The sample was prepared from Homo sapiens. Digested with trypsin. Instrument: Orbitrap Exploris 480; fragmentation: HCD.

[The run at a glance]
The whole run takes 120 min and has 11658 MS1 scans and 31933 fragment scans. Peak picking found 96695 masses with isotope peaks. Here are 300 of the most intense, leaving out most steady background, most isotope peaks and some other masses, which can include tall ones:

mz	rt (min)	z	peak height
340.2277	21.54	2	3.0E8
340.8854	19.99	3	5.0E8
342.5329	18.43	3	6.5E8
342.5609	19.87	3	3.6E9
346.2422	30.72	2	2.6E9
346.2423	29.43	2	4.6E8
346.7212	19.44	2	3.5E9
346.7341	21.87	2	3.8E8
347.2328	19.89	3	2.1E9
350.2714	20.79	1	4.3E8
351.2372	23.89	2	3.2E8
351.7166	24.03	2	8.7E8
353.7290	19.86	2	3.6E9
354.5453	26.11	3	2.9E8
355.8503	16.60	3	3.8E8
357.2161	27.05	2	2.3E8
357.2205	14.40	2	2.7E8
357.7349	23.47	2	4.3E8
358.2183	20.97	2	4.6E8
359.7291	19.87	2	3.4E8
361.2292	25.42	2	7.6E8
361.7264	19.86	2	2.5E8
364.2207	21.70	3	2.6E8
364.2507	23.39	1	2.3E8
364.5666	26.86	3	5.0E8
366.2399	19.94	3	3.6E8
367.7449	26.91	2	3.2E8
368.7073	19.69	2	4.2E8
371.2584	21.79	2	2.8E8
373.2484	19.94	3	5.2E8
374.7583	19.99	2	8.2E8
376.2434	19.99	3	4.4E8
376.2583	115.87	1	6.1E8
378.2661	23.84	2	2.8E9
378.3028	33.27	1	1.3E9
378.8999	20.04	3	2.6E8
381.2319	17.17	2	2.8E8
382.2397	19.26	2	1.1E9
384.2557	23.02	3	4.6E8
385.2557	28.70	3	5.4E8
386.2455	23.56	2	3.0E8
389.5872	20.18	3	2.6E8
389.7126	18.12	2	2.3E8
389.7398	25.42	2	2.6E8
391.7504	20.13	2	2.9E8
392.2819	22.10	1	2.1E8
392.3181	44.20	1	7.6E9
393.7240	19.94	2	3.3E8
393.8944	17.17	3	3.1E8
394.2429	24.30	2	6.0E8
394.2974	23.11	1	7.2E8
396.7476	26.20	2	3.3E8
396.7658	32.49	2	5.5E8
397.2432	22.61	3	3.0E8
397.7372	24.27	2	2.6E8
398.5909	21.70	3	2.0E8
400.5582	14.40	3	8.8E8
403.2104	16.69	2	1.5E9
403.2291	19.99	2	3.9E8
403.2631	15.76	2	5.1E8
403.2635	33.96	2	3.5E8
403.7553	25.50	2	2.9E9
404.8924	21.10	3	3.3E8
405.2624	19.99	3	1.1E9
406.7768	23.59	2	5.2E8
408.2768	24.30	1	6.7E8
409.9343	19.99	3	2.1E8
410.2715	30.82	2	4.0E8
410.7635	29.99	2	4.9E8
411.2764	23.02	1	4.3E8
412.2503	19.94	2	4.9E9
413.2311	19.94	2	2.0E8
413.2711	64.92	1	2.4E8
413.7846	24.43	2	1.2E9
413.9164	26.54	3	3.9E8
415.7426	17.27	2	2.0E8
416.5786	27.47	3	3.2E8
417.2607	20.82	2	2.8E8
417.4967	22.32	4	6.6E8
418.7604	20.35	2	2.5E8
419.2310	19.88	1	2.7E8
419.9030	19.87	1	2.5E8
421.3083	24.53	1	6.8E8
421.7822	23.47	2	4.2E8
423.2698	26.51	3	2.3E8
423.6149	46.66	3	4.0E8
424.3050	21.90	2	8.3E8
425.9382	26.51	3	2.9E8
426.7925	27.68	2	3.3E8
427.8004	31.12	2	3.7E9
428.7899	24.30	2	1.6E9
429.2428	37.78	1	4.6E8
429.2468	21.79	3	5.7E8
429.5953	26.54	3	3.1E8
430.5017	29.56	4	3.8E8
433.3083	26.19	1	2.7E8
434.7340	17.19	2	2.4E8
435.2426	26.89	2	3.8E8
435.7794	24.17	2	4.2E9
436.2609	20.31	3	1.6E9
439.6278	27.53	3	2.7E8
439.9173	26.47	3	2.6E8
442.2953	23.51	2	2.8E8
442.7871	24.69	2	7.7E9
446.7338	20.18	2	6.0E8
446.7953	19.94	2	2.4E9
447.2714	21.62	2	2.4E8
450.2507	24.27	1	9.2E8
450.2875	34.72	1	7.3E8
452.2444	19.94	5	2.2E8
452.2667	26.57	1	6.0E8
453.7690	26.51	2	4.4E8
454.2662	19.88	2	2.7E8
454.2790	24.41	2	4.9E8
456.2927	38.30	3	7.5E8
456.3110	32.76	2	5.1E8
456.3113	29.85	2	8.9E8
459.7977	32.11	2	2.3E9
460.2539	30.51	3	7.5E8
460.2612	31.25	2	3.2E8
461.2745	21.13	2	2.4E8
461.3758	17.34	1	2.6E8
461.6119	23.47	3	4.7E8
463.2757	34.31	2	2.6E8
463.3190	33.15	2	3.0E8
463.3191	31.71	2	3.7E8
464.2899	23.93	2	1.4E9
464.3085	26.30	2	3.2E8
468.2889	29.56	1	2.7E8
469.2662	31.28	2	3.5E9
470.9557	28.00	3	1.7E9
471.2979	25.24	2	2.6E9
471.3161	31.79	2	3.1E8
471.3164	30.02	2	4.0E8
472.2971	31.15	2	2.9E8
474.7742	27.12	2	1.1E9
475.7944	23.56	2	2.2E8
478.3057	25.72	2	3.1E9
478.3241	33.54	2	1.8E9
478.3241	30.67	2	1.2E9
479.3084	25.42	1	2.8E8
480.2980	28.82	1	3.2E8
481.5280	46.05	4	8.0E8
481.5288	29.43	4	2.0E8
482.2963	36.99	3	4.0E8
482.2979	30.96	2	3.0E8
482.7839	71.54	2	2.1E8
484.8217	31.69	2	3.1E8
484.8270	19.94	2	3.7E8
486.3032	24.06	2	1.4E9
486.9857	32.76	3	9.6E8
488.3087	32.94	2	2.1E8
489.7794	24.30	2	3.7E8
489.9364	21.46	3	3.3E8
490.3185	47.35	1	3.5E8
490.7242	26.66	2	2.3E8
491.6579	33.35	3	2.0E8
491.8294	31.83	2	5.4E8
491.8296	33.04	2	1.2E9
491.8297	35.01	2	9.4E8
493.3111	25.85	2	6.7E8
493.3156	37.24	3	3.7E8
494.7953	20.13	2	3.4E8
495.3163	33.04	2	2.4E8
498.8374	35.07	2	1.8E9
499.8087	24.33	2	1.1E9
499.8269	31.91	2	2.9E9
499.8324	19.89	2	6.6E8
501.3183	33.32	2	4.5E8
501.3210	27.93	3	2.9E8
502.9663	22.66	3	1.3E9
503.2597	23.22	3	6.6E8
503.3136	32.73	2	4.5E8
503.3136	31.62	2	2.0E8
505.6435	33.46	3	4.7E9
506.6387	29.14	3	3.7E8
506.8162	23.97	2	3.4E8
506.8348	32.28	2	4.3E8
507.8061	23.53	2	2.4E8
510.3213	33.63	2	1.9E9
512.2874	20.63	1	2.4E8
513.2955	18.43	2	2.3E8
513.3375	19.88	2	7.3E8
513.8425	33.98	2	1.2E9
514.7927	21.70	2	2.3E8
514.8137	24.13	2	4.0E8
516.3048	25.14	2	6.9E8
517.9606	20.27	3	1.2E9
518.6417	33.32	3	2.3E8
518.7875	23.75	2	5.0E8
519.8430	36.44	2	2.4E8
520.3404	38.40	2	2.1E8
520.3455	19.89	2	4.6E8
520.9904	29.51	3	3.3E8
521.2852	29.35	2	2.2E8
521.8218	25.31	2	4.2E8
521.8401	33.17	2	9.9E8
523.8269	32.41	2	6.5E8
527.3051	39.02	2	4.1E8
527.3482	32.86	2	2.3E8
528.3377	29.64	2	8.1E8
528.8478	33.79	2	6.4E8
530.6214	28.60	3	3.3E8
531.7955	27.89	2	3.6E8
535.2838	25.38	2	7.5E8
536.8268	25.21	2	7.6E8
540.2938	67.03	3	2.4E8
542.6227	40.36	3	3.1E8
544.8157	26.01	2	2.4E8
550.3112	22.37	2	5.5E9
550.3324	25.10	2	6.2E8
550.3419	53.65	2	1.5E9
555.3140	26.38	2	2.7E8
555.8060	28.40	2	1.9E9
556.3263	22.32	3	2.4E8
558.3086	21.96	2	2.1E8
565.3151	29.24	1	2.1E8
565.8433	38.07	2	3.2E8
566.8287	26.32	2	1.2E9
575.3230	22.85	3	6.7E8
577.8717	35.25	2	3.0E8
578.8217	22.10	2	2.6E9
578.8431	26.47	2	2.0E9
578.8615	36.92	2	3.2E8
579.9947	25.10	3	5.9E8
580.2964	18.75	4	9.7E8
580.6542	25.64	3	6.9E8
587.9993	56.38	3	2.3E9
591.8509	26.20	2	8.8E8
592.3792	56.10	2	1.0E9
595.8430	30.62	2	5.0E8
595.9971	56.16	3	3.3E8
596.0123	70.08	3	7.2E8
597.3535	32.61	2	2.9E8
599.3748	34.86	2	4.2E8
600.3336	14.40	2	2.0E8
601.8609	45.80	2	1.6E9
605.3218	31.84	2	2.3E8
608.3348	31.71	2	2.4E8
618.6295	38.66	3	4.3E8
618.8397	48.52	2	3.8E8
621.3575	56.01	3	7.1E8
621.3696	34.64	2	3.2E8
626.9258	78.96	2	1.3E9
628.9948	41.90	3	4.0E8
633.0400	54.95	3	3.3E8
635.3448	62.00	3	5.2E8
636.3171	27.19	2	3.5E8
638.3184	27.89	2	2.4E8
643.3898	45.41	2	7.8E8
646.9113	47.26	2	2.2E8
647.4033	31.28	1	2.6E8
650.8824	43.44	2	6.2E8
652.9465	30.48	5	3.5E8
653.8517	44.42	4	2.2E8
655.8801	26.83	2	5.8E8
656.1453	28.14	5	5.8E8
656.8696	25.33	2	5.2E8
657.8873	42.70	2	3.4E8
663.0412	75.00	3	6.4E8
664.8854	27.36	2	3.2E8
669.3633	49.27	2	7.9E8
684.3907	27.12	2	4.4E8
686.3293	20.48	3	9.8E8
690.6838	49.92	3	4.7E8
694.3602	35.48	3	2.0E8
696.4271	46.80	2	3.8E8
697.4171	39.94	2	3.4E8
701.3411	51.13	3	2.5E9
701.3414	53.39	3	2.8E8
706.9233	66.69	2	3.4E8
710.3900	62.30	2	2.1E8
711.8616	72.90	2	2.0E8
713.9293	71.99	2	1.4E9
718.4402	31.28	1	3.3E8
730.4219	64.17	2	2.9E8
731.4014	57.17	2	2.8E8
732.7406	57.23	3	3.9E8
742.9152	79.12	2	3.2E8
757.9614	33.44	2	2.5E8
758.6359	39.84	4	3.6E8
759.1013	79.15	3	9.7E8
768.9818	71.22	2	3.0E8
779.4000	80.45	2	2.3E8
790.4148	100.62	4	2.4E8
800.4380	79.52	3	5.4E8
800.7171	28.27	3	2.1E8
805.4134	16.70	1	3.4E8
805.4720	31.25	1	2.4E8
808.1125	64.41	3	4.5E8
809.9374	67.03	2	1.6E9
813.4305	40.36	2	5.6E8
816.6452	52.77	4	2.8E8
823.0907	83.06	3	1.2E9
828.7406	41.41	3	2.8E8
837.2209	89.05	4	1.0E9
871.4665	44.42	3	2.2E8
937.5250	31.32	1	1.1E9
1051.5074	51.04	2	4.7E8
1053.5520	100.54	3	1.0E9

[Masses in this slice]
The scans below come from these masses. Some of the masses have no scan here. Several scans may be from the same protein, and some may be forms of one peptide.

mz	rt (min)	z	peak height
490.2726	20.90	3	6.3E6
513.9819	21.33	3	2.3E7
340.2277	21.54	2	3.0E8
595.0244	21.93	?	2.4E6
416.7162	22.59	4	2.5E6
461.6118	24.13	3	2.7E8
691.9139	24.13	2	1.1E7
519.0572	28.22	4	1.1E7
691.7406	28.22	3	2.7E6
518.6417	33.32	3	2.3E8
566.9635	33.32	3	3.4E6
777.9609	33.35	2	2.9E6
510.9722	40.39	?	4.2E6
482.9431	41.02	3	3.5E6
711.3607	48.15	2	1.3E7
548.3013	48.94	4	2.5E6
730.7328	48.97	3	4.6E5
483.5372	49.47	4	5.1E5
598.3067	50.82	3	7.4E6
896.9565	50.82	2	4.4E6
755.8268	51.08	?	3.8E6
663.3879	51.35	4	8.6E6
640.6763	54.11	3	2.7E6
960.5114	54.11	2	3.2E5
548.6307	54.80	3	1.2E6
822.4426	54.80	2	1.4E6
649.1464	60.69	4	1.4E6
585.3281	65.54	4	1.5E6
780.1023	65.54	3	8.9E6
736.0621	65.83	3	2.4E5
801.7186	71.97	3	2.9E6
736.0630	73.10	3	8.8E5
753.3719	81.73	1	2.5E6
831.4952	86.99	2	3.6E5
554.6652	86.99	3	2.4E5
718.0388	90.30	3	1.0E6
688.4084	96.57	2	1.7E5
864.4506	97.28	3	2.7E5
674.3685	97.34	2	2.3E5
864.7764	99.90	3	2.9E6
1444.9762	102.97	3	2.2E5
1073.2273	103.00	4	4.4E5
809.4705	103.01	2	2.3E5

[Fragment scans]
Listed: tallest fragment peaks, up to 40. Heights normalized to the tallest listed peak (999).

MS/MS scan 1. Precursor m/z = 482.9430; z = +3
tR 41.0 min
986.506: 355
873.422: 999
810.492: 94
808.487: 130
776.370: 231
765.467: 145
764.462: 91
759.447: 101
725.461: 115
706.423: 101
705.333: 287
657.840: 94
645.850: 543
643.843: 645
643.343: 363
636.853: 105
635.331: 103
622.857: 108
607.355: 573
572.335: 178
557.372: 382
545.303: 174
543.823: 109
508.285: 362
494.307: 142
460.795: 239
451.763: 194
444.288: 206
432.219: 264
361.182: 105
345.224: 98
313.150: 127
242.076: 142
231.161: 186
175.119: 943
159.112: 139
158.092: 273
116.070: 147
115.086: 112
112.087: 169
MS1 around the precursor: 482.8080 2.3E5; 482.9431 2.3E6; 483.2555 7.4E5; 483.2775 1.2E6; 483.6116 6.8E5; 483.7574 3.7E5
Match: [TMTpro]-RIPAC[Carbamidomethyl]IAGER (confidence 99%)
From: Neutrophil defensin 3 (DEFA3, P59666) (or a close relative)
Marked peaks: 175.12 = y1, 361.18 = y3, 432.22 = y4, 545.30 = y5, 705.33 = y6, 776.37 = y7, 873.42 = y8, 986.51 = y9, 231.16 = b1²⁺, 451.76 = b5²⁺, 543.82 = b7²⁺, 572.34 = b8²⁺, 636.85 = b9²⁺, 158.09 = y1-NH3, 557.37 = b2-NH3, 725.46 = b4-NH3, 112.09 = imm R-NH3

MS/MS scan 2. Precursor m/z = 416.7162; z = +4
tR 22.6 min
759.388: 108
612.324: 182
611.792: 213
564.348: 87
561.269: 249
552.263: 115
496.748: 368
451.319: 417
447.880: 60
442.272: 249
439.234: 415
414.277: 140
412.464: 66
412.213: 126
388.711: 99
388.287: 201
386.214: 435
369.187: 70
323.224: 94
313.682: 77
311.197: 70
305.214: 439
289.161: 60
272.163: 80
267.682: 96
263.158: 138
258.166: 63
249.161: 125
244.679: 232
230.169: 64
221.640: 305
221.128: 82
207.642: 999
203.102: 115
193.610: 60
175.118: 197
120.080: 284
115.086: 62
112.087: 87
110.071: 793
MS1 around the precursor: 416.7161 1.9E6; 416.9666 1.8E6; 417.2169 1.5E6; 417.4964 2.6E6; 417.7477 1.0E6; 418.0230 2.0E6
Match: [TMTpro]-HTEN[Deamidated]TFSRPGGR (confidence 99%)
From: Caldesmon (CALD1, Q05682)
Marked peaks: 175.12 = y1, 289.16 = y3, 386.21 = y4, 193.61 = y4²⁺, 388.71 = y7²⁺, 439.23 = y8²⁺, 496.75 = y9²⁺, 561.27 = y10²⁺, 611.79 = y11²⁺, 442.27 = b1, 221.64 = b1²⁺, 272.16 = b2²⁺, 369.19 = y4-NH3, 612.32 = y6-NH3, 759.39 = y7-NH3, 552.26 = y10-H2O²⁺, 263.16 = b2-H2O²⁺, 414.28 = a1, 412.21 = p-H2O⁴⁺, 412.46 = p-NH3⁴⁺, 110.07 = imm H, 112.09 = imm R-NH3, 120.08 = imm F, 305.21 = tag ion

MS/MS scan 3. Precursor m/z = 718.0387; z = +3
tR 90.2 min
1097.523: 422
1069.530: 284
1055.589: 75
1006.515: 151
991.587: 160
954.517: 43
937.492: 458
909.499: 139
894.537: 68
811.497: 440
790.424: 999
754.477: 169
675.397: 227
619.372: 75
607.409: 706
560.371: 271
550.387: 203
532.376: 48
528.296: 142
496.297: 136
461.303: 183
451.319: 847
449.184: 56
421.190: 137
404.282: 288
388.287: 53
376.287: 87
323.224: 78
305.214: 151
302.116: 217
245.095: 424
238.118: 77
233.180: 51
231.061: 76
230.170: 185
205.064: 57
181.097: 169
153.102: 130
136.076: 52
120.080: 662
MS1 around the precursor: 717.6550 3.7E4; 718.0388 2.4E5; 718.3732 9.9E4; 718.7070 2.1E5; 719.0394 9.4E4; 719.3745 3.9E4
Match: [TMTpro]-VGVN[Deamidated]DFC[Carbamidomethyl]PM[Oxidation]GFGVK[TMTpro] (confidence 70%) / [TMTpro]-VGVN[Deamidated]DFC[Carbamidomethyl]P[Oxidation]MGFGVK[TMTpro] (confidence 25%)
From: Biglycan (BGN, P21810)
Marked peaks (top candidate): 451.32 = y1, 550.39 = y2, 607.41 = y3, 754.48 = y4, 811.50 = y5, 1055.59 = y7, 528.30 = y7²⁺, 404.28 = b1, 461.30 = b2, 560.37 = b3, 675.40 = b4, 790.42 = b5, 937.49 = b6, 1097.52 = b7, 894.54 = y6-CH4SO, 991.59 = y7-CH4SO, 496.30 = y7-CH4SO²⁺, 376.29 = a1, 532.38 = a3, 909.50 = a6, 1069.53 = a7, 205.06 = internal M[Oxidation]G, 231.06 = internal N[Deamidated]D, 245.10 = internal PM[Oxidation], 302.12 = internal PM[Oxidation]G, 449.18 = internal PM[Oxidation]GF, 120.08 = imm F, 305.21 = tag ion

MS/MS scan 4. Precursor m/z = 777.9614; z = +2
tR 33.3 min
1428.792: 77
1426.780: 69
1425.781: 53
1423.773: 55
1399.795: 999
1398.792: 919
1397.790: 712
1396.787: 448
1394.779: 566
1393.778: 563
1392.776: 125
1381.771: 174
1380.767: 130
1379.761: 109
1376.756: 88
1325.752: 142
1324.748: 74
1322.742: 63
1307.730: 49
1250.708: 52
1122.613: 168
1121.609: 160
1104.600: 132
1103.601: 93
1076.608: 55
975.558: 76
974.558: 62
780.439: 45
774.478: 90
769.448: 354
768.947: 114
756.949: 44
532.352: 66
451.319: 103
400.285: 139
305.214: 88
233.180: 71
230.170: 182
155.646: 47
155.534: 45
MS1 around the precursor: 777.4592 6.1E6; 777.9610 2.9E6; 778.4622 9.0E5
Match: [TMTpro]-ARIEAEEK[TMTpro] isolated at M+1 (confidence 55%)
From: Caldesmon (CALD1, Q05682), if the peptide is right
Marked peaks: 451.32 = y1, 780.44 = y4, 532.35 = b2, 774.48 = b4, 974.56 = b6, 1103.60 = b7, 768.95 = p-NH3²⁺, 305.21 = tag ion, 769.45 = p-NH3²⁺ M+1, 975.56 = b6 M+1, 1104.60 = b7 M+1

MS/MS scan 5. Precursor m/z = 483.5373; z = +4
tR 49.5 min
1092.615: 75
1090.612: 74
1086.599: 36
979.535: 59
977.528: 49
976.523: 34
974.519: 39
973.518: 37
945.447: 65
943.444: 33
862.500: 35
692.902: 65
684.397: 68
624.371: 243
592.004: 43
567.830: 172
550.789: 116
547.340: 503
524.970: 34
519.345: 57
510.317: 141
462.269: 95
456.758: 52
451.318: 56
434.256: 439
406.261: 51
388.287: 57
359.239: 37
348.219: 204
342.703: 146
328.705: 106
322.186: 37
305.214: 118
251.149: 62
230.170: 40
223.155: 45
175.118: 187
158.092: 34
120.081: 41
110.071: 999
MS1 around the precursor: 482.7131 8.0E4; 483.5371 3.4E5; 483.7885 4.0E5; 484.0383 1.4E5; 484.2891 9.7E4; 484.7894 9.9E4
Match: [TMTpro]-ELHLDNNK[TMTpro]LAR (confidence 99%)
From: Biglycan (BGN, P21810)
Marked peaks: 175.12 = y1, 359.24 = y3, 510.32 = y6²⁺, 567.83 = y7²⁺, 624.37 = y8²⁺, 692.90 = y9²⁺, 462.27 = y9³⁺, 434.26 = b1, 547.34 = b2, 684.40 = b3, 342.70 = b3²⁺, 456.76 = b5²⁺, 524.97 = b8³⁺, 158.09 = y1-NH3, 406.26 = a1, 519.35 = a2, 223.16 = internal LH-CO, 251.15 = internal LH, 110.07 = imm H, 305.21 = tag ion

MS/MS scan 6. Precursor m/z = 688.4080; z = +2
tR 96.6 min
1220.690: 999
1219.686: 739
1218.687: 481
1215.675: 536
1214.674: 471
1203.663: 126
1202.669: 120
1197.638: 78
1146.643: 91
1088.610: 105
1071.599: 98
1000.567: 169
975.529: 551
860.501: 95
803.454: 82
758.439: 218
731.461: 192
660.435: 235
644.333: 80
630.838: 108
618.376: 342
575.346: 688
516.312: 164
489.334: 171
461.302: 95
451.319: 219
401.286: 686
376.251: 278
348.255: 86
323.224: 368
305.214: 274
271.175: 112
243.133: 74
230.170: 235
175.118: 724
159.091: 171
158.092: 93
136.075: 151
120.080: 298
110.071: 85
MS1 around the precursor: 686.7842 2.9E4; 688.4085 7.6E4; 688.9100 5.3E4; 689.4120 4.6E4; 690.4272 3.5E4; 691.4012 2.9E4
Match: [TMTpro]-AIELEDLLR (confidence 99%)
From: Biglycan (BGN, P21810)
Marked peaks: 175.12 = y1, 401.29 = y3, 516.31 = y4, 758.44 = y6, 1000.57 = y8, 376.25 = b1, 489.33 = b2, 618.38 = b3, 731.46 = b4, 860.50 = b5, 975.53 = b6, 1088.61 = b7, 158.09 = y1-NH3, 271.18 = y2-NH3, 348.26 = a1, 305.21 = tag ion

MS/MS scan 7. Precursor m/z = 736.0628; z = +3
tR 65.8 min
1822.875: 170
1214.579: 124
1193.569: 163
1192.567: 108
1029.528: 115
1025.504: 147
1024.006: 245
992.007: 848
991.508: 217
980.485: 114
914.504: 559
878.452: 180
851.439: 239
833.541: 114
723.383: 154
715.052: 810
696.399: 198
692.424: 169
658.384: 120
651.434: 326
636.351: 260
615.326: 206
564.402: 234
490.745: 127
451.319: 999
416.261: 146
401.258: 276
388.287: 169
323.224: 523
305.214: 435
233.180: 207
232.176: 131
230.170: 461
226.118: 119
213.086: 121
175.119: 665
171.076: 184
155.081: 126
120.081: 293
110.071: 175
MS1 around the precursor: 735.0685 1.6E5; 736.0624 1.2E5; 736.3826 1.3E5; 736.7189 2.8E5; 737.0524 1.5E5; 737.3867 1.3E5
Match: [TMTpro]-TTESQEETVVM[Oxidation]SLK[TMTpro] (confidence 99%)
From: Caldesmon (CALD1, Q05682)
Marked peaks: 451.32 = y1, 564.40 = y2, 651.43 = y3, 636.35 = b3, 723.38 = b4, 851.44 = b5, 980.49 = b6, 833.54 = y5-CH4SO, 1192.57 = b8-H2O, 305.21 = tag ion

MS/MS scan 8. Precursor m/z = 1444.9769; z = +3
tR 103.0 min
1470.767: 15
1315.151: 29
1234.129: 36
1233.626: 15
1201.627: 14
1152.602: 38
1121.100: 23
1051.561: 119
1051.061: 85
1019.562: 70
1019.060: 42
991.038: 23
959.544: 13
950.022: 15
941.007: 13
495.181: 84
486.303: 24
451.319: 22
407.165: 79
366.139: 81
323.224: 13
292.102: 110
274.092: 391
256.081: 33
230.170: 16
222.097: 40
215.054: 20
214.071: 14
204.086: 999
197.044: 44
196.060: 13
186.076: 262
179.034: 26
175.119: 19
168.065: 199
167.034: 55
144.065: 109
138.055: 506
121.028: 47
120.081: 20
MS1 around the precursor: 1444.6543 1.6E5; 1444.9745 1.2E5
Match: [TMTpro]-M[Oxidation]IENGSLSFLPTLR carrying about 2434 Da of N-glycan of unsettled composition, taking the precursor as the M+1 isotope peak (confidence 90%)
From: Biglycan (BGN, P21810)
Marked peaks: 175.12 = y1, 486.30 = y4, 1152.60 = b8, 138.06 = HexNAc fragment oxonium, 144.07 = HexNAc fragment oxonium, 168.07 = HexNAc-2H2O oxonium, 186.08 = HexNAc-H2O oxonium, 204.09 = HexNAc oxonium, 274.09 = NeuAc-H2O oxonium, 292.10 = NeuAc oxonium, 366.14 = HexHexNAc oxonium, 1051.06 = Y1²⁺, 1233.63 = Y3²⁺, 120.08 = imm F, 1051.56 = Y1²⁺ M+1, 1234.13 = Y3²⁺ M+1

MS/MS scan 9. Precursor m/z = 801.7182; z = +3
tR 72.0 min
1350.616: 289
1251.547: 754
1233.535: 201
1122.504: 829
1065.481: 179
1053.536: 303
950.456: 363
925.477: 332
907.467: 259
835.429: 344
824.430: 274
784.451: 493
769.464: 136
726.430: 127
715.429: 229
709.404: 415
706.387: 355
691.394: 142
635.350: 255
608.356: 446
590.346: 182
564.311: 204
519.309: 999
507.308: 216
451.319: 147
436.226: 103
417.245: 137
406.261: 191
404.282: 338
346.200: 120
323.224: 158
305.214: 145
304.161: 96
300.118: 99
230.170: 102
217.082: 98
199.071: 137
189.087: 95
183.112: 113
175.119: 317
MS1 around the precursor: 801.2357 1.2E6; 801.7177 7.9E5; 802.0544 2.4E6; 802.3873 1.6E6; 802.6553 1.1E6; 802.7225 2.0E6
Match: [TMTpro]-TTTTN[Deamidated]TQVEGDDEAAFLER (confidence 99%)
From: Caldesmon (CALD1, Q05682)
Marked peaks: 175.12 = y1, 304.16 = y2, 417.25 = y3, 564.31 = y4, 635.35 = y5, 706.39 = y6, 835.43 = y7, 950.46 = y8, 1065.48 = y9, 1122.50 = y10, 1251.55 = y11, 1350.62 = y12, 406.26 = b1, 507.31 = b2, 608.36 = b3, 709.40 = b4, 824.43 = b5, 925.48 = b6, 1053.54 = b7, 1233.54 = y11-H2O, 590.35 = b3-H2O, 691.39 = b4-H2O, 907.47 = b6-H2O, 189.09 = internal TN[Deamidated]-CO, 199.07 = internal TN[Deamidated]-H2O, 217.08 = internal TN[Deamidated], 305.21 = tag ion

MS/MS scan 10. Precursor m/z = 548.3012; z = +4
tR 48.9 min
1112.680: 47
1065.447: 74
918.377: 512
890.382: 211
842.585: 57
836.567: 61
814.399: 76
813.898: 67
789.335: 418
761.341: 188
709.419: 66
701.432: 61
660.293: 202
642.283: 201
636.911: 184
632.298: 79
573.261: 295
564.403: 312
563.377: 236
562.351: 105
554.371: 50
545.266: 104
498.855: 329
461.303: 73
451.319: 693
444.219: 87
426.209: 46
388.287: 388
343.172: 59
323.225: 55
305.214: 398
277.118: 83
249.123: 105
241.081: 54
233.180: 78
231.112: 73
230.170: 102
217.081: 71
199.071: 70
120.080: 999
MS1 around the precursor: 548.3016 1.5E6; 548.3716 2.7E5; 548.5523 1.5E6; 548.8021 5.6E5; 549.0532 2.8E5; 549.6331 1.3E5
Match: RGETESEEFEK[TMTpro]LK[TMTpro] (confidence 99%)
From: Caldesmon (CALD1, Q05682)
Marked peaks: 451.32 = y1, 564.40 = y2, 498.86 = y3²⁺, 563.38 = y4²⁺, 636.91 = y5²⁺, 701.43 = y6²⁺, 343.17 = b3, 444.22 = b4, 573.26 = b5, 660.29 = b6, 789.34 = b7, 918.38 = b8, 1065.45 = b9, 813.90 = b11²⁺, 554.37 = y4-H2O²⁺, 426.21 = b4-H2O, 642.28 = b6-H2O, 545.27 = a5, 632.30 = a6, 761.34 = a7, 890.38 = a8, 199.07 = internal ES-H2O, 217.08 = internal ES, 249.12 = internal EF-CO, 277.12 = internal EF, 562.35 = internal EK[TMTpro], 709.42 = internal FEK[TMTpro], 120.08 = imm F, 305.21 = tag ion, 814.40 = b11²⁺ M+1

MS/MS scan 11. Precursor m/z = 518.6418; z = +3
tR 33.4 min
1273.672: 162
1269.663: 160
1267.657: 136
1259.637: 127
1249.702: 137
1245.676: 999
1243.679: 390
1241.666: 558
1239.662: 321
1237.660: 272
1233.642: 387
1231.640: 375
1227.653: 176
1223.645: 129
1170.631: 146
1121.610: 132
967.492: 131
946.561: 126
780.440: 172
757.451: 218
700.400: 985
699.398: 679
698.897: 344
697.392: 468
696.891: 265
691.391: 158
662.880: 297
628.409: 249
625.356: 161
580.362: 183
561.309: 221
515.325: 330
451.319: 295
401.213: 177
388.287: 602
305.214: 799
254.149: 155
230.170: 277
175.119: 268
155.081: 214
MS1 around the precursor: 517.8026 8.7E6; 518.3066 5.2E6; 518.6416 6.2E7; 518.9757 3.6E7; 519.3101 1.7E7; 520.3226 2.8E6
Match: [TMTpro]-ARIEAEEK[TMTpro] (confidence 90%)
From: Caldesmon (CALD1, Q05682)
Marked peaks: 451.32 = y1, 580.36 = y2, 780.44 = y4, 691.39 = y3-H2O, 515.33 = b2-NH3, 628.41 = b3-NH3, 757.45 = b4-NH3, 305.21 = tag ion

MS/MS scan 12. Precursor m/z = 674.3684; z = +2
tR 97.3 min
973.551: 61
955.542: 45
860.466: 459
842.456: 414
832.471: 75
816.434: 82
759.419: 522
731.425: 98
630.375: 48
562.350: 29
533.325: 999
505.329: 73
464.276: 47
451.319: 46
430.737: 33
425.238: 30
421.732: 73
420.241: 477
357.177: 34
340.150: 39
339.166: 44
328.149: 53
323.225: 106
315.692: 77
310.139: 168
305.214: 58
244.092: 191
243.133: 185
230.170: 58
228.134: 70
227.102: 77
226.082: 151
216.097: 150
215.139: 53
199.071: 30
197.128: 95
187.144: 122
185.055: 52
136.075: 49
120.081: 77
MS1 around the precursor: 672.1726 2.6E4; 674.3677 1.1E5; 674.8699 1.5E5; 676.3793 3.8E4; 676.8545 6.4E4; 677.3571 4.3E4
Match: [TMTpro]-DLPETLNEL (confidence 99%)
From: Biglycan (BGN, P21810)
Marked peaks: 420.24 = b1, 533.33 = b2, 630.38 = b3, 759.42 = b4, 860.47 = b5, 973.55 = b6, 243.13 = y2-H2O, 357.18 = y3-H2O, 842.46 = b5-H2O, 955.54 = b6-H2O, 505.33 = a2, 731.43 = a4, 832.47 = a5, 187.14 = internal TL-CO, 197.13 = internal TL-H2O, 215.14 = internal TL, 216.10 = internal NE-CO, 226.08 = internal NE-H2O, 227.10 = internal PE, 228.13 = internal LN, 244.09 = internal NE, 310.14 = internal PET-H2O, 328.15 = internal PET, 305.21 = tag ion

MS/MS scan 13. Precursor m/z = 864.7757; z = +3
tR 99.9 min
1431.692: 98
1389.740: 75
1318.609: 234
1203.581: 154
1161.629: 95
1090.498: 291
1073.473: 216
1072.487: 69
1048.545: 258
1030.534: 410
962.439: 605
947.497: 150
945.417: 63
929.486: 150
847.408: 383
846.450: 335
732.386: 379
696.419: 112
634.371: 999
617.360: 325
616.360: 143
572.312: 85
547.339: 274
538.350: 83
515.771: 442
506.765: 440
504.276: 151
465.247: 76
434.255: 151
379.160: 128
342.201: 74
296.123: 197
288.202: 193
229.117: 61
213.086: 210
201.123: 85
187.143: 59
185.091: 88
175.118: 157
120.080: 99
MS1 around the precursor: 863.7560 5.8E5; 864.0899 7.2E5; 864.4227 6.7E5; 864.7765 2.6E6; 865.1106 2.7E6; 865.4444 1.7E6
Match: [TMTpro]-EISPDTTLLDLQN[Deamidated]N[Deamidated]DISELR (confidence 99%)
From: Biglycan (BGN, P21810)
Marked peaks: 175.12 = y1, 288.20 = y2, 504.28 = y4, 617.36 = y5, 732.39 = y6, 847.41 = y7, 962.44 = y8, 1090.50 = y9, 1203.58 = y10, 1318.61 = y11, 1431.69 = y12, 434.26 = b1, 547.34 = b2, 634.37 = b3, 846.45 = b5, 947.50 = b6, 1048.55 = b7, 1161.63 = b8, 1389.74 = b10, 945.42 = y8-NH3, 1072.49 = y9-H2O, 1073.47 = y9-NH3, 616.36 = b3-H2O, 929.49 = b6-H2O, 1030.53 = b7-H2O, 185.09 = internal SP, 201.12 = internal IS, 213.09 = internal PD, 229.12 = internal LD, 342.20 = internal LLD

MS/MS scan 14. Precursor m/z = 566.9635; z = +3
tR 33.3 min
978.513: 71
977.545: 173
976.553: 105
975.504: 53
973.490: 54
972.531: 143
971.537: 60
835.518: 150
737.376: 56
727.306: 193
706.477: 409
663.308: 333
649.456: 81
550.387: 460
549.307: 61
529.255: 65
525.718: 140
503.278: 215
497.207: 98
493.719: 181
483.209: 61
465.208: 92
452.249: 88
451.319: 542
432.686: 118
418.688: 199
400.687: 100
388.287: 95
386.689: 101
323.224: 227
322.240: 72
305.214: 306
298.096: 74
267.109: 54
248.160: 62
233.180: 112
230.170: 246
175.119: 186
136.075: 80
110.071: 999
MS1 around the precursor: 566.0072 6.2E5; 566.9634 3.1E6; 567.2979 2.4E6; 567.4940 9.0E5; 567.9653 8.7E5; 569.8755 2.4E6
Match: [TMTpro]-M[Oxidation]N[Deamidated]C[Carbamidomethyl]HEGVVK[TMTpro] (confidence 99%)
From: Ribonuclease 4 (RNASE4, P34096)
Marked peaks: 451.32 = y1, 550.39 = y2, 649.46 = y3, 706.48 = y4, 835.52 = y5, 452.25 = b1, 727.31 = b3, 432.69 = b4²⁺, 497.21 = b5²⁺, 525.72 = b6²⁺, 503.28 = b2-CH4SO, 663.31 = b3-CH4SO, 267.11 = internal HE, 298.10 = internal C[Carbamidomethyl]H, 110.07 = imm H, 305.21 = tag ion

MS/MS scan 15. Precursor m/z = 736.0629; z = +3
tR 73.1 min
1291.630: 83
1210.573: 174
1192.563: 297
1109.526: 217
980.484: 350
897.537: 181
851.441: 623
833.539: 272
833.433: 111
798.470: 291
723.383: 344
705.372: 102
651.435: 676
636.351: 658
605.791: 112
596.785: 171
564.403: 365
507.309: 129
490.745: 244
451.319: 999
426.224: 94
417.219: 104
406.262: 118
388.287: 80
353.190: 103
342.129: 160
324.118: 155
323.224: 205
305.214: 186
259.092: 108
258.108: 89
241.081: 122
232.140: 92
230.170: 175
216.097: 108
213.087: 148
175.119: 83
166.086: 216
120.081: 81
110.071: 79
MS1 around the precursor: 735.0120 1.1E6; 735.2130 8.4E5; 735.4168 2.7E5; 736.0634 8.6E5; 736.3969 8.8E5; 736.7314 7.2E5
The same precursor as scan 7, but 7 min later. Shared peaks include that scan's b3, b4, b5, b6, y1, y2 and y3.
Match: [TMTpro]-TTESQEETVVM[Oxidation]SLK[TMTpro] (confidence 99%)
From: Caldesmon (CALD1, Q05682)
Marked peaks: 451.32 = y1, 564.40 = y2, 651.44 = y3, 798.47 = y4, 897.54 = y5, 406.26 = b1, 507.31 = b2, 636.35 = b3, 723.38 = b4, 851.44 = b5, 980.48 = b6, 1109.53 = b7, 1210.57 = b8, 833.54 = y5-CH4SO, 705.37 = b4-H2O, 833.43 = b5-H2O, 1192.56 = b8-H2O, 1291.63 = b9-H2O, 216.10 = internal SQ, 241.08 = internal EE-H2O, 258.11 = internal QE, 259.09 = internal EE, 305.21 = tag ion

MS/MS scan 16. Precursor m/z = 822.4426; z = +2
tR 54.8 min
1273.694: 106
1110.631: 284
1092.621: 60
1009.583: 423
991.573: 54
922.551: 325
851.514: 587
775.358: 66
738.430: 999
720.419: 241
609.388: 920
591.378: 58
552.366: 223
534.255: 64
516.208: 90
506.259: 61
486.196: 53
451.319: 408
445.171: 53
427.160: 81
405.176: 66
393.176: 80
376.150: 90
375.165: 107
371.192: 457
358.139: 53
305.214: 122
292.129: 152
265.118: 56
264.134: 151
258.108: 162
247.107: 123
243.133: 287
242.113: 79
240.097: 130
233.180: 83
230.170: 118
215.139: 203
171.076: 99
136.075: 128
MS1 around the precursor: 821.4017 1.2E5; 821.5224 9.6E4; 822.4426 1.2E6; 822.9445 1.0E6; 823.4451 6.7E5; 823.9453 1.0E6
Match: LEQYTSAIEGTK[TMTpro] (confidence 99%)
From: Caldesmon (CALD1, Q05682)
Marked peaks: 451.32 = y1, 552.37 = y2, 609.39 = y3, 738.43 = y4, 851.51 = y5, 922.55 = y6, 1009.58 = y7, 1110.63 = y8, 1273.69 = y9, 243.13 = b2, 371.19 = b3, 534.26 = b4, 591.38 = y3-H2O, 720.42 = y4-H2O, 991.57 = y7-H2O, 1092.62 = y8-H2O, 775.36 = b7-H2O, 215.14 = a2, 506.26 = a4, 240.10 = internal EQ-H2O, 247.11 = internal YT-H2O, 258.11 = internal EQ, 264.13 = internal QY-CO, 265.12 = internal YT, 292.13 = internal QY, 375.17 = internal QYT-H2O, 393.18 = internal QYT, 136.08 = imm Y, 305.21 = tag ion

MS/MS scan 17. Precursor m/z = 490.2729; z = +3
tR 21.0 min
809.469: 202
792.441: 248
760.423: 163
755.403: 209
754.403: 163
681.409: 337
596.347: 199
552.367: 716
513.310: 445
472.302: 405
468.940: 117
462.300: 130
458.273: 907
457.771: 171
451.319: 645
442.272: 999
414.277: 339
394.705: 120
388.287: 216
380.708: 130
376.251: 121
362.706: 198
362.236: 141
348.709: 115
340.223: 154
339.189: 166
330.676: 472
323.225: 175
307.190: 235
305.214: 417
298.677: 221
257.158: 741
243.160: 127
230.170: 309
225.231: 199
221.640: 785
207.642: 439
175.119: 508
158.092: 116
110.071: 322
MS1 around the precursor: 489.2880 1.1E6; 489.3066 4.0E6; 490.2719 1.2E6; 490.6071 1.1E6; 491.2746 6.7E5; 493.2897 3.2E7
Match: [TMTpro]-HAM[Oxidation]QETK[TMTpro] (confidence 99%)
From: Caldesmon (CALD1, Q05682)
Marked peaks: 451.32 = y1, 552.37 = y2, 681.41 = y3, 809.47 = y4, 442.27 = b1, 221.64 = b1²⁺, 513.31 = b2, 257.16 = b2²⁺, 330.68 = b3²⁺, 394.71 = b4²⁺, 792.44 = y4-NH3, 596.35 = b3-CH4SO, 414.28 = a1, 468.94 = p-CH4SO³⁺, 110.07 = imm H, 305.21 = tag ion

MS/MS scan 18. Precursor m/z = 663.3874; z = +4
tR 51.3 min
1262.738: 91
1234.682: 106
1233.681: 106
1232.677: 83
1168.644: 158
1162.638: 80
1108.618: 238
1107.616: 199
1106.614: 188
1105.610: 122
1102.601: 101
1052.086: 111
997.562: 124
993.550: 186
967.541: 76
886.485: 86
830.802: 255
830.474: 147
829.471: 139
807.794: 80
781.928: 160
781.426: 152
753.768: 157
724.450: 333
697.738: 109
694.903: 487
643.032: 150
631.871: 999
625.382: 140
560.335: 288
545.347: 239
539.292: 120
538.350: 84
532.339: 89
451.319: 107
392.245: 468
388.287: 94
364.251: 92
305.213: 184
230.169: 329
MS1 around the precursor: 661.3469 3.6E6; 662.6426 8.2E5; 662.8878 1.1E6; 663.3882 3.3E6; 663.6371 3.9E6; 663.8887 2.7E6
Match: [TMTpro]-SPAPK[TMTpro]PSDLRPGDVSSK[TMTpro] (confidence 99%)
From: Caldesmon (CALD1, Q05682)
Marked peaks: 451.32 = y1, 538.35 = y2, 625.38 = y3, 724.45 = y4, 993.55 = y7, 1262.74 = y9, 631.87 = y9²⁺, 781.43 = y12²⁺, 697.74 = y14³⁺, 753.77 = y16³⁺, 392.25 = b1, 560.34 = b3, 545.35 = b5²⁺, 694.90 = b8²⁺, 643.03 = b13³⁺, 364.25 = a1, 532.34 = a3, 829.47 = internal PK[TMTpro]PSD, 305.21 = tag ion, 781.93 = y12²⁺ M+1, 830.47 = internal PK[TMTpro]PSD M+1

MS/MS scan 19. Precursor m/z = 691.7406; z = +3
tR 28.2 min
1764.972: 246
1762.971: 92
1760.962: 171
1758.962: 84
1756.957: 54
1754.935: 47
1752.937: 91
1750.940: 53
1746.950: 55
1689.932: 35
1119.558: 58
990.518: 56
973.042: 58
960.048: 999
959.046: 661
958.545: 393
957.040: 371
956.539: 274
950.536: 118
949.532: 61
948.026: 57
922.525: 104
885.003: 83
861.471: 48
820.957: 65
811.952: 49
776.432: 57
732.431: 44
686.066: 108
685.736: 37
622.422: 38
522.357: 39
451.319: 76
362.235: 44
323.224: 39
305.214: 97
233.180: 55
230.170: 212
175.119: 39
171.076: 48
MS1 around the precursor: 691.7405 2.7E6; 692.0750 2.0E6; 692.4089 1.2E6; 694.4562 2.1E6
Match: [TMTpro]-ARAEEEEK[TMTpro]AK[TMTpro] (confidence 90%)
From: Caldesmon (CALD1, Q05682)
Marked peaks: 451.32 = y1, 522.36 = y2, 732.43 = b4, 861.47 = b5, 990.52 = b6, 1119.56 = b7, 776.43 = b8²⁺, 811.95 = b9²⁺, 685.74 = p-H2O³⁺, 686.07 = p-NH3³⁺, 305.21 = tag ion

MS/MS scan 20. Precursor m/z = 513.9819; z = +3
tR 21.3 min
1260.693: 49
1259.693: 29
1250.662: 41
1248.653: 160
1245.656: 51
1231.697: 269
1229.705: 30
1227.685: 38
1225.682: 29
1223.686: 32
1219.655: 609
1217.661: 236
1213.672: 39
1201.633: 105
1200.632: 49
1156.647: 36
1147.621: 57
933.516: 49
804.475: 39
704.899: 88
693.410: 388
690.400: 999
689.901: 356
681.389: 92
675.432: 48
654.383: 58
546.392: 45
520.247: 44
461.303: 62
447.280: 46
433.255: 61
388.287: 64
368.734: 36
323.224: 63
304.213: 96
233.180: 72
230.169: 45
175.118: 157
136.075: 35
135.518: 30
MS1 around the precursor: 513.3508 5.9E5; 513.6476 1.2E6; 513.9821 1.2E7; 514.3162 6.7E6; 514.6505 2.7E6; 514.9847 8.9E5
Match: IK[TMTpro]EEEK[TMTpro]R (confidence 80%)
From: Caldesmon (CALD1, Q05682) (or a close relative), if the peptide is right
Marked peaks: 175.12 = y1, 304.21 = y2²⁺, 368.73 = y3²⁺, 433.26 = y4²⁺, 546.39 = b2, 675.43 = b3, 804.48 = b4, 933.52 = b5

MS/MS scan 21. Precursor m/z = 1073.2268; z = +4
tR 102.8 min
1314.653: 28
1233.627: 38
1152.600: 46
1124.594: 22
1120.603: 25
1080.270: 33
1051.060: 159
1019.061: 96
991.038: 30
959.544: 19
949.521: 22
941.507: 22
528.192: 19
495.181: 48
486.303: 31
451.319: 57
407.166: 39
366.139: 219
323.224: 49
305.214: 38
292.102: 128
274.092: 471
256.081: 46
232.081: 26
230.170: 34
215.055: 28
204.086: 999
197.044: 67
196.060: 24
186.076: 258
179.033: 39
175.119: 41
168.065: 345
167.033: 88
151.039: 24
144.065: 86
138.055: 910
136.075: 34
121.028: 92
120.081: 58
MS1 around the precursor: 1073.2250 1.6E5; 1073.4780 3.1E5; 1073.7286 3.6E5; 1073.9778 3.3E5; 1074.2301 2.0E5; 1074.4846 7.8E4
Match: [TMTpro]-M[Oxidation]IENGSLSFLPTLR, glycosylated (about 2392 Da of glycan, composition uncertain) (confidence 90%)
From: Biglycan (BGN, P21810)
Marked peaks: 175.12 = y1, 486.30 = y4, 1152.60 = b8, 1124.59 = a8, 138.06 = HexNAc fragment oxonium, 144.07 = HexNAc fragment oxonium, 168.07 = HexNAc-2H2O oxonium, 186.08 = HexNAc-H2O oxonium, 204.09 = HexNAc oxonium, 274.09 = NeuAc-H2O oxonium, 292.10 = NeuAc oxonium, 366.14 = HexHexNAc oxonium, 528.19 = Hex2HexNAc oxonium, 949.52 = Y0²⁺, 1051.06 = Y1²⁺, 1233.63 = Y3²⁺, 1314.65 = Y4²⁺, 120.08 = imm F, 305.21 = tag ion

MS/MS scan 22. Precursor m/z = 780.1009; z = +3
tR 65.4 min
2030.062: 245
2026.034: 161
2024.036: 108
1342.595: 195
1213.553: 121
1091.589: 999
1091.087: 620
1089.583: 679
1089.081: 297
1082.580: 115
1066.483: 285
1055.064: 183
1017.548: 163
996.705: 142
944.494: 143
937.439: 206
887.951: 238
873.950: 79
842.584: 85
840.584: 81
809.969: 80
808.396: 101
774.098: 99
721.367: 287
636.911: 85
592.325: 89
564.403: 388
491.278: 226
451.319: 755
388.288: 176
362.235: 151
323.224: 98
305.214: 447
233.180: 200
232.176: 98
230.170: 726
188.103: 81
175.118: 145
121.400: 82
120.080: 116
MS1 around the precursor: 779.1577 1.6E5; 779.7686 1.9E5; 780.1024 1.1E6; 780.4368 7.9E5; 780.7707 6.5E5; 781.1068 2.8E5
Relative to scan 10, the neutral mass is about 148.11 Da heavier. Shared peaks include that scan's y1, y2 and y5²⁺. Moved by the same mass: that scan's b3 to 491.28 (b2 here), b4 to 592.33 (b3 here), b5 to 721.37 (b4 here), b6 to 808.40 (b5 here), b7 to 937.44 (b6 here).
Match: [TMTpro]-GETESEEFEK[TMTpro]LK[TMTpro] (confidence 99%)
From: Caldesmon (CALD1, Q05682)
Marked peaks: 451.32 = y1, 564.40 = y2, 996.71 = y3, 636.91 = y5²⁺, 362.24 = b1, 491.28 = b2, 592.33 = b3, 721.37 = b4, 808.40 = b5, 937.44 = b6, 1066.48 = b7, 1213.55 = b8, 1342.60 = b9, 887.95 = b10²⁺, 944.49 = b11²⁺, 774.10 = p-H2O³⁺, 120.08 = imm F, 305.21 = tag ion

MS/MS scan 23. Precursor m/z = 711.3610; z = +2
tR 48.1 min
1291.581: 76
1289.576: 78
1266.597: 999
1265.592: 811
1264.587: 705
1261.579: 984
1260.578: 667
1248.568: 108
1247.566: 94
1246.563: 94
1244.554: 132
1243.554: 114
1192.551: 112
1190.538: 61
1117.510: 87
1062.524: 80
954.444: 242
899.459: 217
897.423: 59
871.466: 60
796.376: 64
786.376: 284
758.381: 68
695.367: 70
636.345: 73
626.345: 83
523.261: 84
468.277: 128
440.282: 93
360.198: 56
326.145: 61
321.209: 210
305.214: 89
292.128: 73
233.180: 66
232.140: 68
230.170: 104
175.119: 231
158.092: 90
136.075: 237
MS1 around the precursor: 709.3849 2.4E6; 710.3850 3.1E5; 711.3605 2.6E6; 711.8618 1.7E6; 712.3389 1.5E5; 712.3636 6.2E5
Match: [TMTpro]-YGTC[Carbamidomethyl]IYQGR (confidence 99%)
From: Neutrophil defensin 3 (DEFA3, P59666) (or a close relative)
Marked peaks: 175.12 = y1, 232.14 = y2, 360.20 = y3, 523.26 = y4, 636.35 = y5, 796.38 = y6, 897.42 = y7, 954.44 = y8, 468.28 = b1, 626.35 = b3, 786.38 = b4, 899.46 = b5, 1062.52 = b6, 158.09 = y1-NH3, 440.28 = a1, 758.38 = a4, 871.47 = a5, 136.08 = imm Y, 305.21 = tag ion

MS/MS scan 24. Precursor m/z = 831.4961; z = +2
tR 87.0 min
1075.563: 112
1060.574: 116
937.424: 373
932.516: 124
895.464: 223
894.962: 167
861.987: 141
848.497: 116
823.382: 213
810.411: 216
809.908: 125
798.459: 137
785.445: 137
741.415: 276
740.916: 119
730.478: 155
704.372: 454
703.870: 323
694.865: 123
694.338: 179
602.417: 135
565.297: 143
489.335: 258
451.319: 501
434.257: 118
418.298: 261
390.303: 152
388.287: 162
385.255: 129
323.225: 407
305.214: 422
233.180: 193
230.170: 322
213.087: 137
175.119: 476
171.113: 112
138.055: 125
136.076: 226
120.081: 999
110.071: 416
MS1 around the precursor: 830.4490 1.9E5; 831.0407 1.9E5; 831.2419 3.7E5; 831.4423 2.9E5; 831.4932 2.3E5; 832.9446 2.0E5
Match: [TMTpro]-LAIQFGNYK[TMTpro] (confidence 99%)
From: Biglycan (BGN, P21810)
Marked peaks: 451.32 = y1, 785.45 = y4, 932.52 = y5, 1060.57 = y6, 418.30 = b1, 489.34 = b2, 602.42 = b3, 730.48 = b4, 390.30 = a1, 120.08 = imm F, 136.08 = imm Y, 305.21 = tag ion

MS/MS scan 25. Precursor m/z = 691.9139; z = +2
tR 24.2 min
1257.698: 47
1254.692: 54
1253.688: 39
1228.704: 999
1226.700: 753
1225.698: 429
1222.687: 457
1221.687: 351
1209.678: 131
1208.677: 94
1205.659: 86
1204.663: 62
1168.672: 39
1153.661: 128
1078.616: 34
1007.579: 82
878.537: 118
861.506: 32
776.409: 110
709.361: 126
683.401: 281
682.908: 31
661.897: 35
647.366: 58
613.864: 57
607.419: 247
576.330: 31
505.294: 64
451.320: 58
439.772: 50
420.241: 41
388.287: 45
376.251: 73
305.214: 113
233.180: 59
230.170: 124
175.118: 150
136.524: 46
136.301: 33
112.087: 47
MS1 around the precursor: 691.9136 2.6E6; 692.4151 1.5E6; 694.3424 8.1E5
Match: [TMTpro]-AEAAEK[TMTpro]R (confidence 98%)
From: Caldesmon (CALD1, Q05682) (or a close relative)
Marked peaks: 175.12 = y1, 607.42 = y2, 878.54 = y5, 439.77 = y5²⁺, 1007.58 = y6, 376.25 = b1, 505.29 = b2, 576.33 = b3, 647.37 = b4, 776.41 = b5, 861.51 = y5-NH3, 682.91 = p-H2O²⁺, 683.40 = p-NH3²⁺, 112.09 = imm R-NH3, 305.21 = tag ion

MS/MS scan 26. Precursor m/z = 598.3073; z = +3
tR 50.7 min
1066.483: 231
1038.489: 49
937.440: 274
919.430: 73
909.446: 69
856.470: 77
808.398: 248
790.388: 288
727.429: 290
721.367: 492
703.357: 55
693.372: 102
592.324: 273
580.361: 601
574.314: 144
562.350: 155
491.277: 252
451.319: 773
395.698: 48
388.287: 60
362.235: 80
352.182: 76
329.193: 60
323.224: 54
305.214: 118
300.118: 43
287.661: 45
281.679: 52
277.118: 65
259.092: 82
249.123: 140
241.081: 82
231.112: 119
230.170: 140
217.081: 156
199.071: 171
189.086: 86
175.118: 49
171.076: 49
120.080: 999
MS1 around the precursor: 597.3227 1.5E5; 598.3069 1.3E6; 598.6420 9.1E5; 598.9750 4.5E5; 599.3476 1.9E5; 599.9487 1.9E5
Relative to scan 22, the neutral mass is about 545.38 Da lighter. Recurring here: that scan's b1, b2, b3, b4, b5, b6, b7 and y1.
Match: [TMTpro]-GETESEEFEK[TMTpro] (confidence 99%)
From: Caldesmon (CALD1, Q05682)
Marked peaks: 451.32 = y1, 580.36 = y2, 727.43 = y3, 856.47 = y4, 362.24 = b1, 491.28 = b2, 592.32 = b3, 721.37 = b4, 808.40 = b5, 937.44 = b6, 1066.48 = b7, 562.35 = y2-H2O, 281.68 = y2-H2O²⁺, 574.31 = b3-H2O, 703.36 = b4-H2O, 790.39 = b5-H2O, 919.43 = b6-H2O, 693.37 = a4, 909.45 = a6, 1038.49 = a7, 189.09 = internal ES-CO, 199.07 = internal ES-H2O, 217.08 = internal ES, 241.08 = internal EE-H2O, 249.12 = internal EF-CO, 259.09 = internal EE, 277.12 = internal EF, 120.08 = imm F, 305.21 = tag ion

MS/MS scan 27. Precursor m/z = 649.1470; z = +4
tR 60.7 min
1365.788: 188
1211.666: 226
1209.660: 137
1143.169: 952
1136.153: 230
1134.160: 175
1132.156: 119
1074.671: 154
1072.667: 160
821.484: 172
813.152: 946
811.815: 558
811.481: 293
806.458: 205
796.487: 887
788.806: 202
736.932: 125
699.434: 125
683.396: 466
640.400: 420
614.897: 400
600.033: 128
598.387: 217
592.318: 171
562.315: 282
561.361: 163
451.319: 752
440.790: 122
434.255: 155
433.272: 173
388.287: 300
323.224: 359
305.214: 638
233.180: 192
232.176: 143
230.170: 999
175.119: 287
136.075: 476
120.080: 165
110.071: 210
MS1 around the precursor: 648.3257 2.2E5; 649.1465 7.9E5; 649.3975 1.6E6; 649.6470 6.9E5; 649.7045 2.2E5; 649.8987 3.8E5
Match: [TMTpro]-E[Methyl]K[TMTpro]LQEDK[TMTpro]PTFK[TMTpro] (confidence 80%)
From: Caldesmon (CALD1, Q05682), if the peptide is right
Marked peaks: 451.32 = y1, 598.39 = y2, 699.43 = y3, 796.49 = y4, 614.90 = y5²⁺, 736.93 = y7²⁺, 440.79 = b2²⁺, 561.36 = b4²⁺, 1365.79 = b6, 683.40 = b6²⁺, 600.03 = b7³⁺, 120.08 = imm F, 305.21 = tag ion

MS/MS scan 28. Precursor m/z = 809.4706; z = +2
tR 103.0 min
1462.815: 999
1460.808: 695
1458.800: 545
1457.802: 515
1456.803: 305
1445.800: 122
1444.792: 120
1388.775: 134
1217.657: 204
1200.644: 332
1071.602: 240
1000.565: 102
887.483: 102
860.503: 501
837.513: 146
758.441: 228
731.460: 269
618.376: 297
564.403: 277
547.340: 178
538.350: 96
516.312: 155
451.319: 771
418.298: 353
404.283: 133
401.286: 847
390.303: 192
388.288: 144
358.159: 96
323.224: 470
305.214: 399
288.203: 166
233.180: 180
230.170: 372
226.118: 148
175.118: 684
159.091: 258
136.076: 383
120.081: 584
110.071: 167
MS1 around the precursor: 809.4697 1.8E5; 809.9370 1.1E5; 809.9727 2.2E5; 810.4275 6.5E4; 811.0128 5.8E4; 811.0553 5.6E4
Against scan 6, this peptide measures about 242.13 Da heavier. Shared peaks include scan 6's y1, y3, y4, y6 and y8. Moved by the same mass: scan 6's b1 to 618.38 (b3 here), b2 to 731.46 (b4 here), b3 to 860.50 (b5 here), b6 to 1217.66 (b8 here).
Match: [TMTpro]-IQ[Deamidated]AIELEDLLR (confidence 99%)
From: Biglycan (BGN, P21810)
Marked peaks: 175.12 = y1, 288.20 = y2, 401.29 = y3, 516.31 = y4, 758.44 = y6, 887.48 = y7, 1000.57 = y8, 1071.60 = y9, 1200.64 = y10, 418.30 = b1, 547.34 = b2, 618.38 = b3, 731.46 = b4, 860.50 = b5, 1217.66 = b8, 390.30 = a1, 358.16 = internal LED, 305.21 = tag ion

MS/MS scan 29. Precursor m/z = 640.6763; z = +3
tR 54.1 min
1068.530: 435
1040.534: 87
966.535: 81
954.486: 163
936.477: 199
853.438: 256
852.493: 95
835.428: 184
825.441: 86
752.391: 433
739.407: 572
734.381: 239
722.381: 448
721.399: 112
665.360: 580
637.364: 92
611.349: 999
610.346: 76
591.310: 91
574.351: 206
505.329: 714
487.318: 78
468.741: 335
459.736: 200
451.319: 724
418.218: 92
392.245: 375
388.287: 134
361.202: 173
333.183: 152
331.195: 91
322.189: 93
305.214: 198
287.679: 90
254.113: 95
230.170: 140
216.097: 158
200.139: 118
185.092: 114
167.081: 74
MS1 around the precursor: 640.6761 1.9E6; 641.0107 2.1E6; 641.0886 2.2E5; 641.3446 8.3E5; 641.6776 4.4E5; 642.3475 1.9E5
Match: [TMTpro]-SIC[Carbamidomethyl]STTNIQC[Carbamidomethyl]K[TMTpro] (confidence 99%)
From: Ribonuclease 4 (RNASE4, P34096)
Marked peaks: 451.32 = y1, 611.35 = y2, 739.41 = y3, 852.49 = y4, 966.54 = y5, 392.25 = b1, 505.33 = b2, 665.36 = b3, 752.39 = b4, 853.44 = b5, 954.49 = b6, 1068.53 = b7, 721.40 = y3-H2O, 722.38 = y3-NH3, 487.32 = b2-H2O, 734.38 = b4-H2O, 835.43 = b5-H2O, 936.48 = b6-H2O, 637.36 = a3, 825.44 = a5, 1040.53 = a7, 216.10 = internal TN, 305.21 = tag ion

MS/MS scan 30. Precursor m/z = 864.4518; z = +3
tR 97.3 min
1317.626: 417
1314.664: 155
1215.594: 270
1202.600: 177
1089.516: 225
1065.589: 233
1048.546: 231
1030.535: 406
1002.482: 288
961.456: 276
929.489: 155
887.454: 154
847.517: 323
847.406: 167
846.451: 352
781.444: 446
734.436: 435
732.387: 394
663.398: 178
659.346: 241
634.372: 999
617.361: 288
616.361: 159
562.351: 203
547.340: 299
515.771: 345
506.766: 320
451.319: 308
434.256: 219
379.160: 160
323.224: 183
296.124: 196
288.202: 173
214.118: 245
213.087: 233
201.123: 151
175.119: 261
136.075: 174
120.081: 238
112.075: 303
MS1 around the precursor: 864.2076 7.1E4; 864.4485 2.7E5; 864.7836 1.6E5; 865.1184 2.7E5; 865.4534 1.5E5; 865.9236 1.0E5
Relative to scan 13, the neutral mass is about 0.97 Da lighter. Recurring here: that scan's b3, b5, b7, y1, y2, y5, y6 and y7. Shifted by that mass: that scan's y8 to 961.46, y9 to 1089.52, y10 to 1202.60, y11 to 1317.63.
Match: [TMTpro]-EISPDTTLLDLQNN[Deamidated]DISELR (confidence 98%)
From: Biglycan (BGN, P21810)
Marked peaks: 175.12 = y1, 288.20 = y2, 617.36 = y5, 732.39 = y6, 847.41 = y7, 961.46 = y8, 1089.52 = y9, 1202.60 = y10, 1317.63 = y11, 434.26 = b1, 547.34 = b2, 634.37 = b3, 846.45 = b5, 1048.55 = b7, 616.36 = b3-H2O, 929.49 = b6-H2O, 1030.54 = b7-H2O, 201.12 = internal IS, 213.09 = internal PD

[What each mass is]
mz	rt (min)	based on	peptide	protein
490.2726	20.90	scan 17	[TMTpro]-HAM[Oxidation]QETK[TMTpro]	CALD1
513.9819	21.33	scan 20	IK[TMTpro]EEEK[TMTpro]R (uncertain)	CALD1 (or a close relative), if the peptide is right
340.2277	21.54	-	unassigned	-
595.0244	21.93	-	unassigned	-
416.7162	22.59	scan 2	[TMTpro]-HTEN[Deamidated]TFSRPGGR	CALD1
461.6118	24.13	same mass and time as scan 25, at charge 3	[TMTpro]-AEAAEK[TMTpro]R	CALD1 (or a close relative)
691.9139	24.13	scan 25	[TMTpro]-AEAAEK[TMTpro]R	CALD1 (or a close relative)
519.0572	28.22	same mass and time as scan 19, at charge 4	[TMTpro]-ARAEEEEK[TMTpro]AK[TMTpro]	CALD1
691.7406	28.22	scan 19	[TMTpro]-ARAEEEEK[TMTpro]AK[TMTpro]	CALD1
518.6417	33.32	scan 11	[TMTpro]-ARIEAEEK[TMTpro]	CALD1
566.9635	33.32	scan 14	[TMTpro]-M[Oxidation]N[Deamidated]C[Carbamidomethyl]HEGVVK[TMTpro]	RNASE4
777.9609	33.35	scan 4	[TMTpro]-ARIEAEEK[TMTpro] isolated at M+1 (uncertain)	CALD1, if the peptide is right
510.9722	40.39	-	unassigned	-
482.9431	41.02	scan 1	[TMTpro]-RIPAC[Carbamidomethyl]IAGER	DEFA3 (or a close relative)
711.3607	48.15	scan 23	[TMTpro]-YGTC[Carbamidomethyl]IYQGR	DEFA3 (or a close relative)
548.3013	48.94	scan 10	RGETESEEFEK[TMTpro]LK[TMTpro]	CALD1
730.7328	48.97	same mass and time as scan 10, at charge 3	RGETESEEFEK[TMTpro]LK[TMTpro]	CALD1
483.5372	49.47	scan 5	[TMTpro]-ELHLDNNK[TMTpro]LAR	BGN
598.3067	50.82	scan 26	[TMTpro]-GETESEEFEK[TMTpro]	CALD1
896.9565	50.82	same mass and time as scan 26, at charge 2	[TMTpro]-GETESEEFEK[TMTpro]	CALD1
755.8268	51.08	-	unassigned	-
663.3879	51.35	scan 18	[TMTpro]-SPAPK[TMTpro]PSDLRPGDVSSK[TMTpro]	CALD1
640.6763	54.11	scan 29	[TMTpro]-SIC[Carbamidomethyl]STTNIQC[Carbamidomethyl]K[TMTpro]	RNASE4
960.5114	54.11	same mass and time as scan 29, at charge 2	[TMTpro]-SIC[Carbamidomethyl]STTNIQC[Carbamidomethyl]K[TMTpro]	RNASE4
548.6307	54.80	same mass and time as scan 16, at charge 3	LEQYTSAIEGTK[TMTpro]	CALD1
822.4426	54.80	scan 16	LEQYTSAIEGTK[TMTpro]	CALD1
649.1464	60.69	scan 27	[TMTpro]-E[Methyl]K[TMTpro]LQEDK[TMTpro]PTFK[TMTpro] (uncertain)	CALD1, if the peptide is right
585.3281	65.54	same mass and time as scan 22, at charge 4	[TMTpro]-GETESEEFEK[TMTpro]LK[TMTpro]	CALD1
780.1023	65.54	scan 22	[TMTpro]-GETESEEFEK[TMTpro]LK[TMTpro]	CALD1
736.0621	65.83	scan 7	[TMTpro]-TTESQEETVVM[Oxidation]SLK[TMTpro]	CALD1
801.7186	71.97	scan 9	[TMTpro]-TTTTN[Deamidated]TQVEGDDEAAFLER	CALD1
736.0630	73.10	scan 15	[TMTpro]-TTESQEETVVM[Oxidation]SLK[TMTpro]	CALD1
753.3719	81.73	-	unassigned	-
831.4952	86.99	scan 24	[TMTpro]-LAIQFGNYK[TMTpro]	BGN
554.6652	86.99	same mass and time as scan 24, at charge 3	[TMTpro]-LAIQFGNYK[TMTpro]	BGN
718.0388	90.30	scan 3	[TMTpro]-VGVN[Deamidated]DFC[Carbamidomethyl]PM[Oxidation]GFGVK[TMTpro] (site uncertain)	BGN
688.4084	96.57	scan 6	[TMTpro]-AIELEDLLR	BGN
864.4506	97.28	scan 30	[TMTpro]-EISPDTTLLDLQNN[Deamidated]DISELR	BGN
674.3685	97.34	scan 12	[TMTpro]-DLPETLNEL	BGN
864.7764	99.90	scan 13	[TMTpro]-EISPDTTLLDLQN[Deamidated]N[Deamidated]DISELR	BGN
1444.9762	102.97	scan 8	[TMTpro]-M[Oxidation]IENGSLSFLPTLR carrying about 2434 Da of N-glycan of unsettled composition, taking the precursor as the M+1 isotope peak	BGN
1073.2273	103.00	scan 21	[TMTpro]-M[Oxidation]IENGSLSFLPTLR carrying about 2392 Da of N-glycan of unsettled composition	BGN
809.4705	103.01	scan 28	[TMTpro]-IQ[Deamidated]AIELEDLLR	BGN

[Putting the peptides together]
- Scans 1 and 23: 2 peptides of Neutrophil defensin 3 (DEFA3, P59666). These scans cover residues 69-78 and 80-88 of its 94 residues. Each could also come from a close relative.
- Scans 2, 7, 9, 10, 11, 15, 16, 17, 18, 19, 22, 25 and 26: 12 peptides of Caldesmon (CALD1, Q05682). These scans cover residues 81-99, 216-229, 293-300, 373-382, 397-403, 505-516, 543-555, 613-619, 679-690 and 759-775 of its 793 residues. 1 of the peptides could also come from a close relative. Scans 4, 20 and 27 may belong here too.
- Scans 3, 5, 6, 8, 12, 13, 21, 24, 28 and 30: 8 peptides of Biglycan (BGN, P21810). These scans cover residues 87-106, 226-234, 241-251, 267-291, 315-328 and 359-367 of its 368 residues.
- Scans 14 and 29: 2 peptides of Ribonuclease 4 (RNASE4, P34096). These scans cover residues 83-93 and 97-105 of its 147 residues.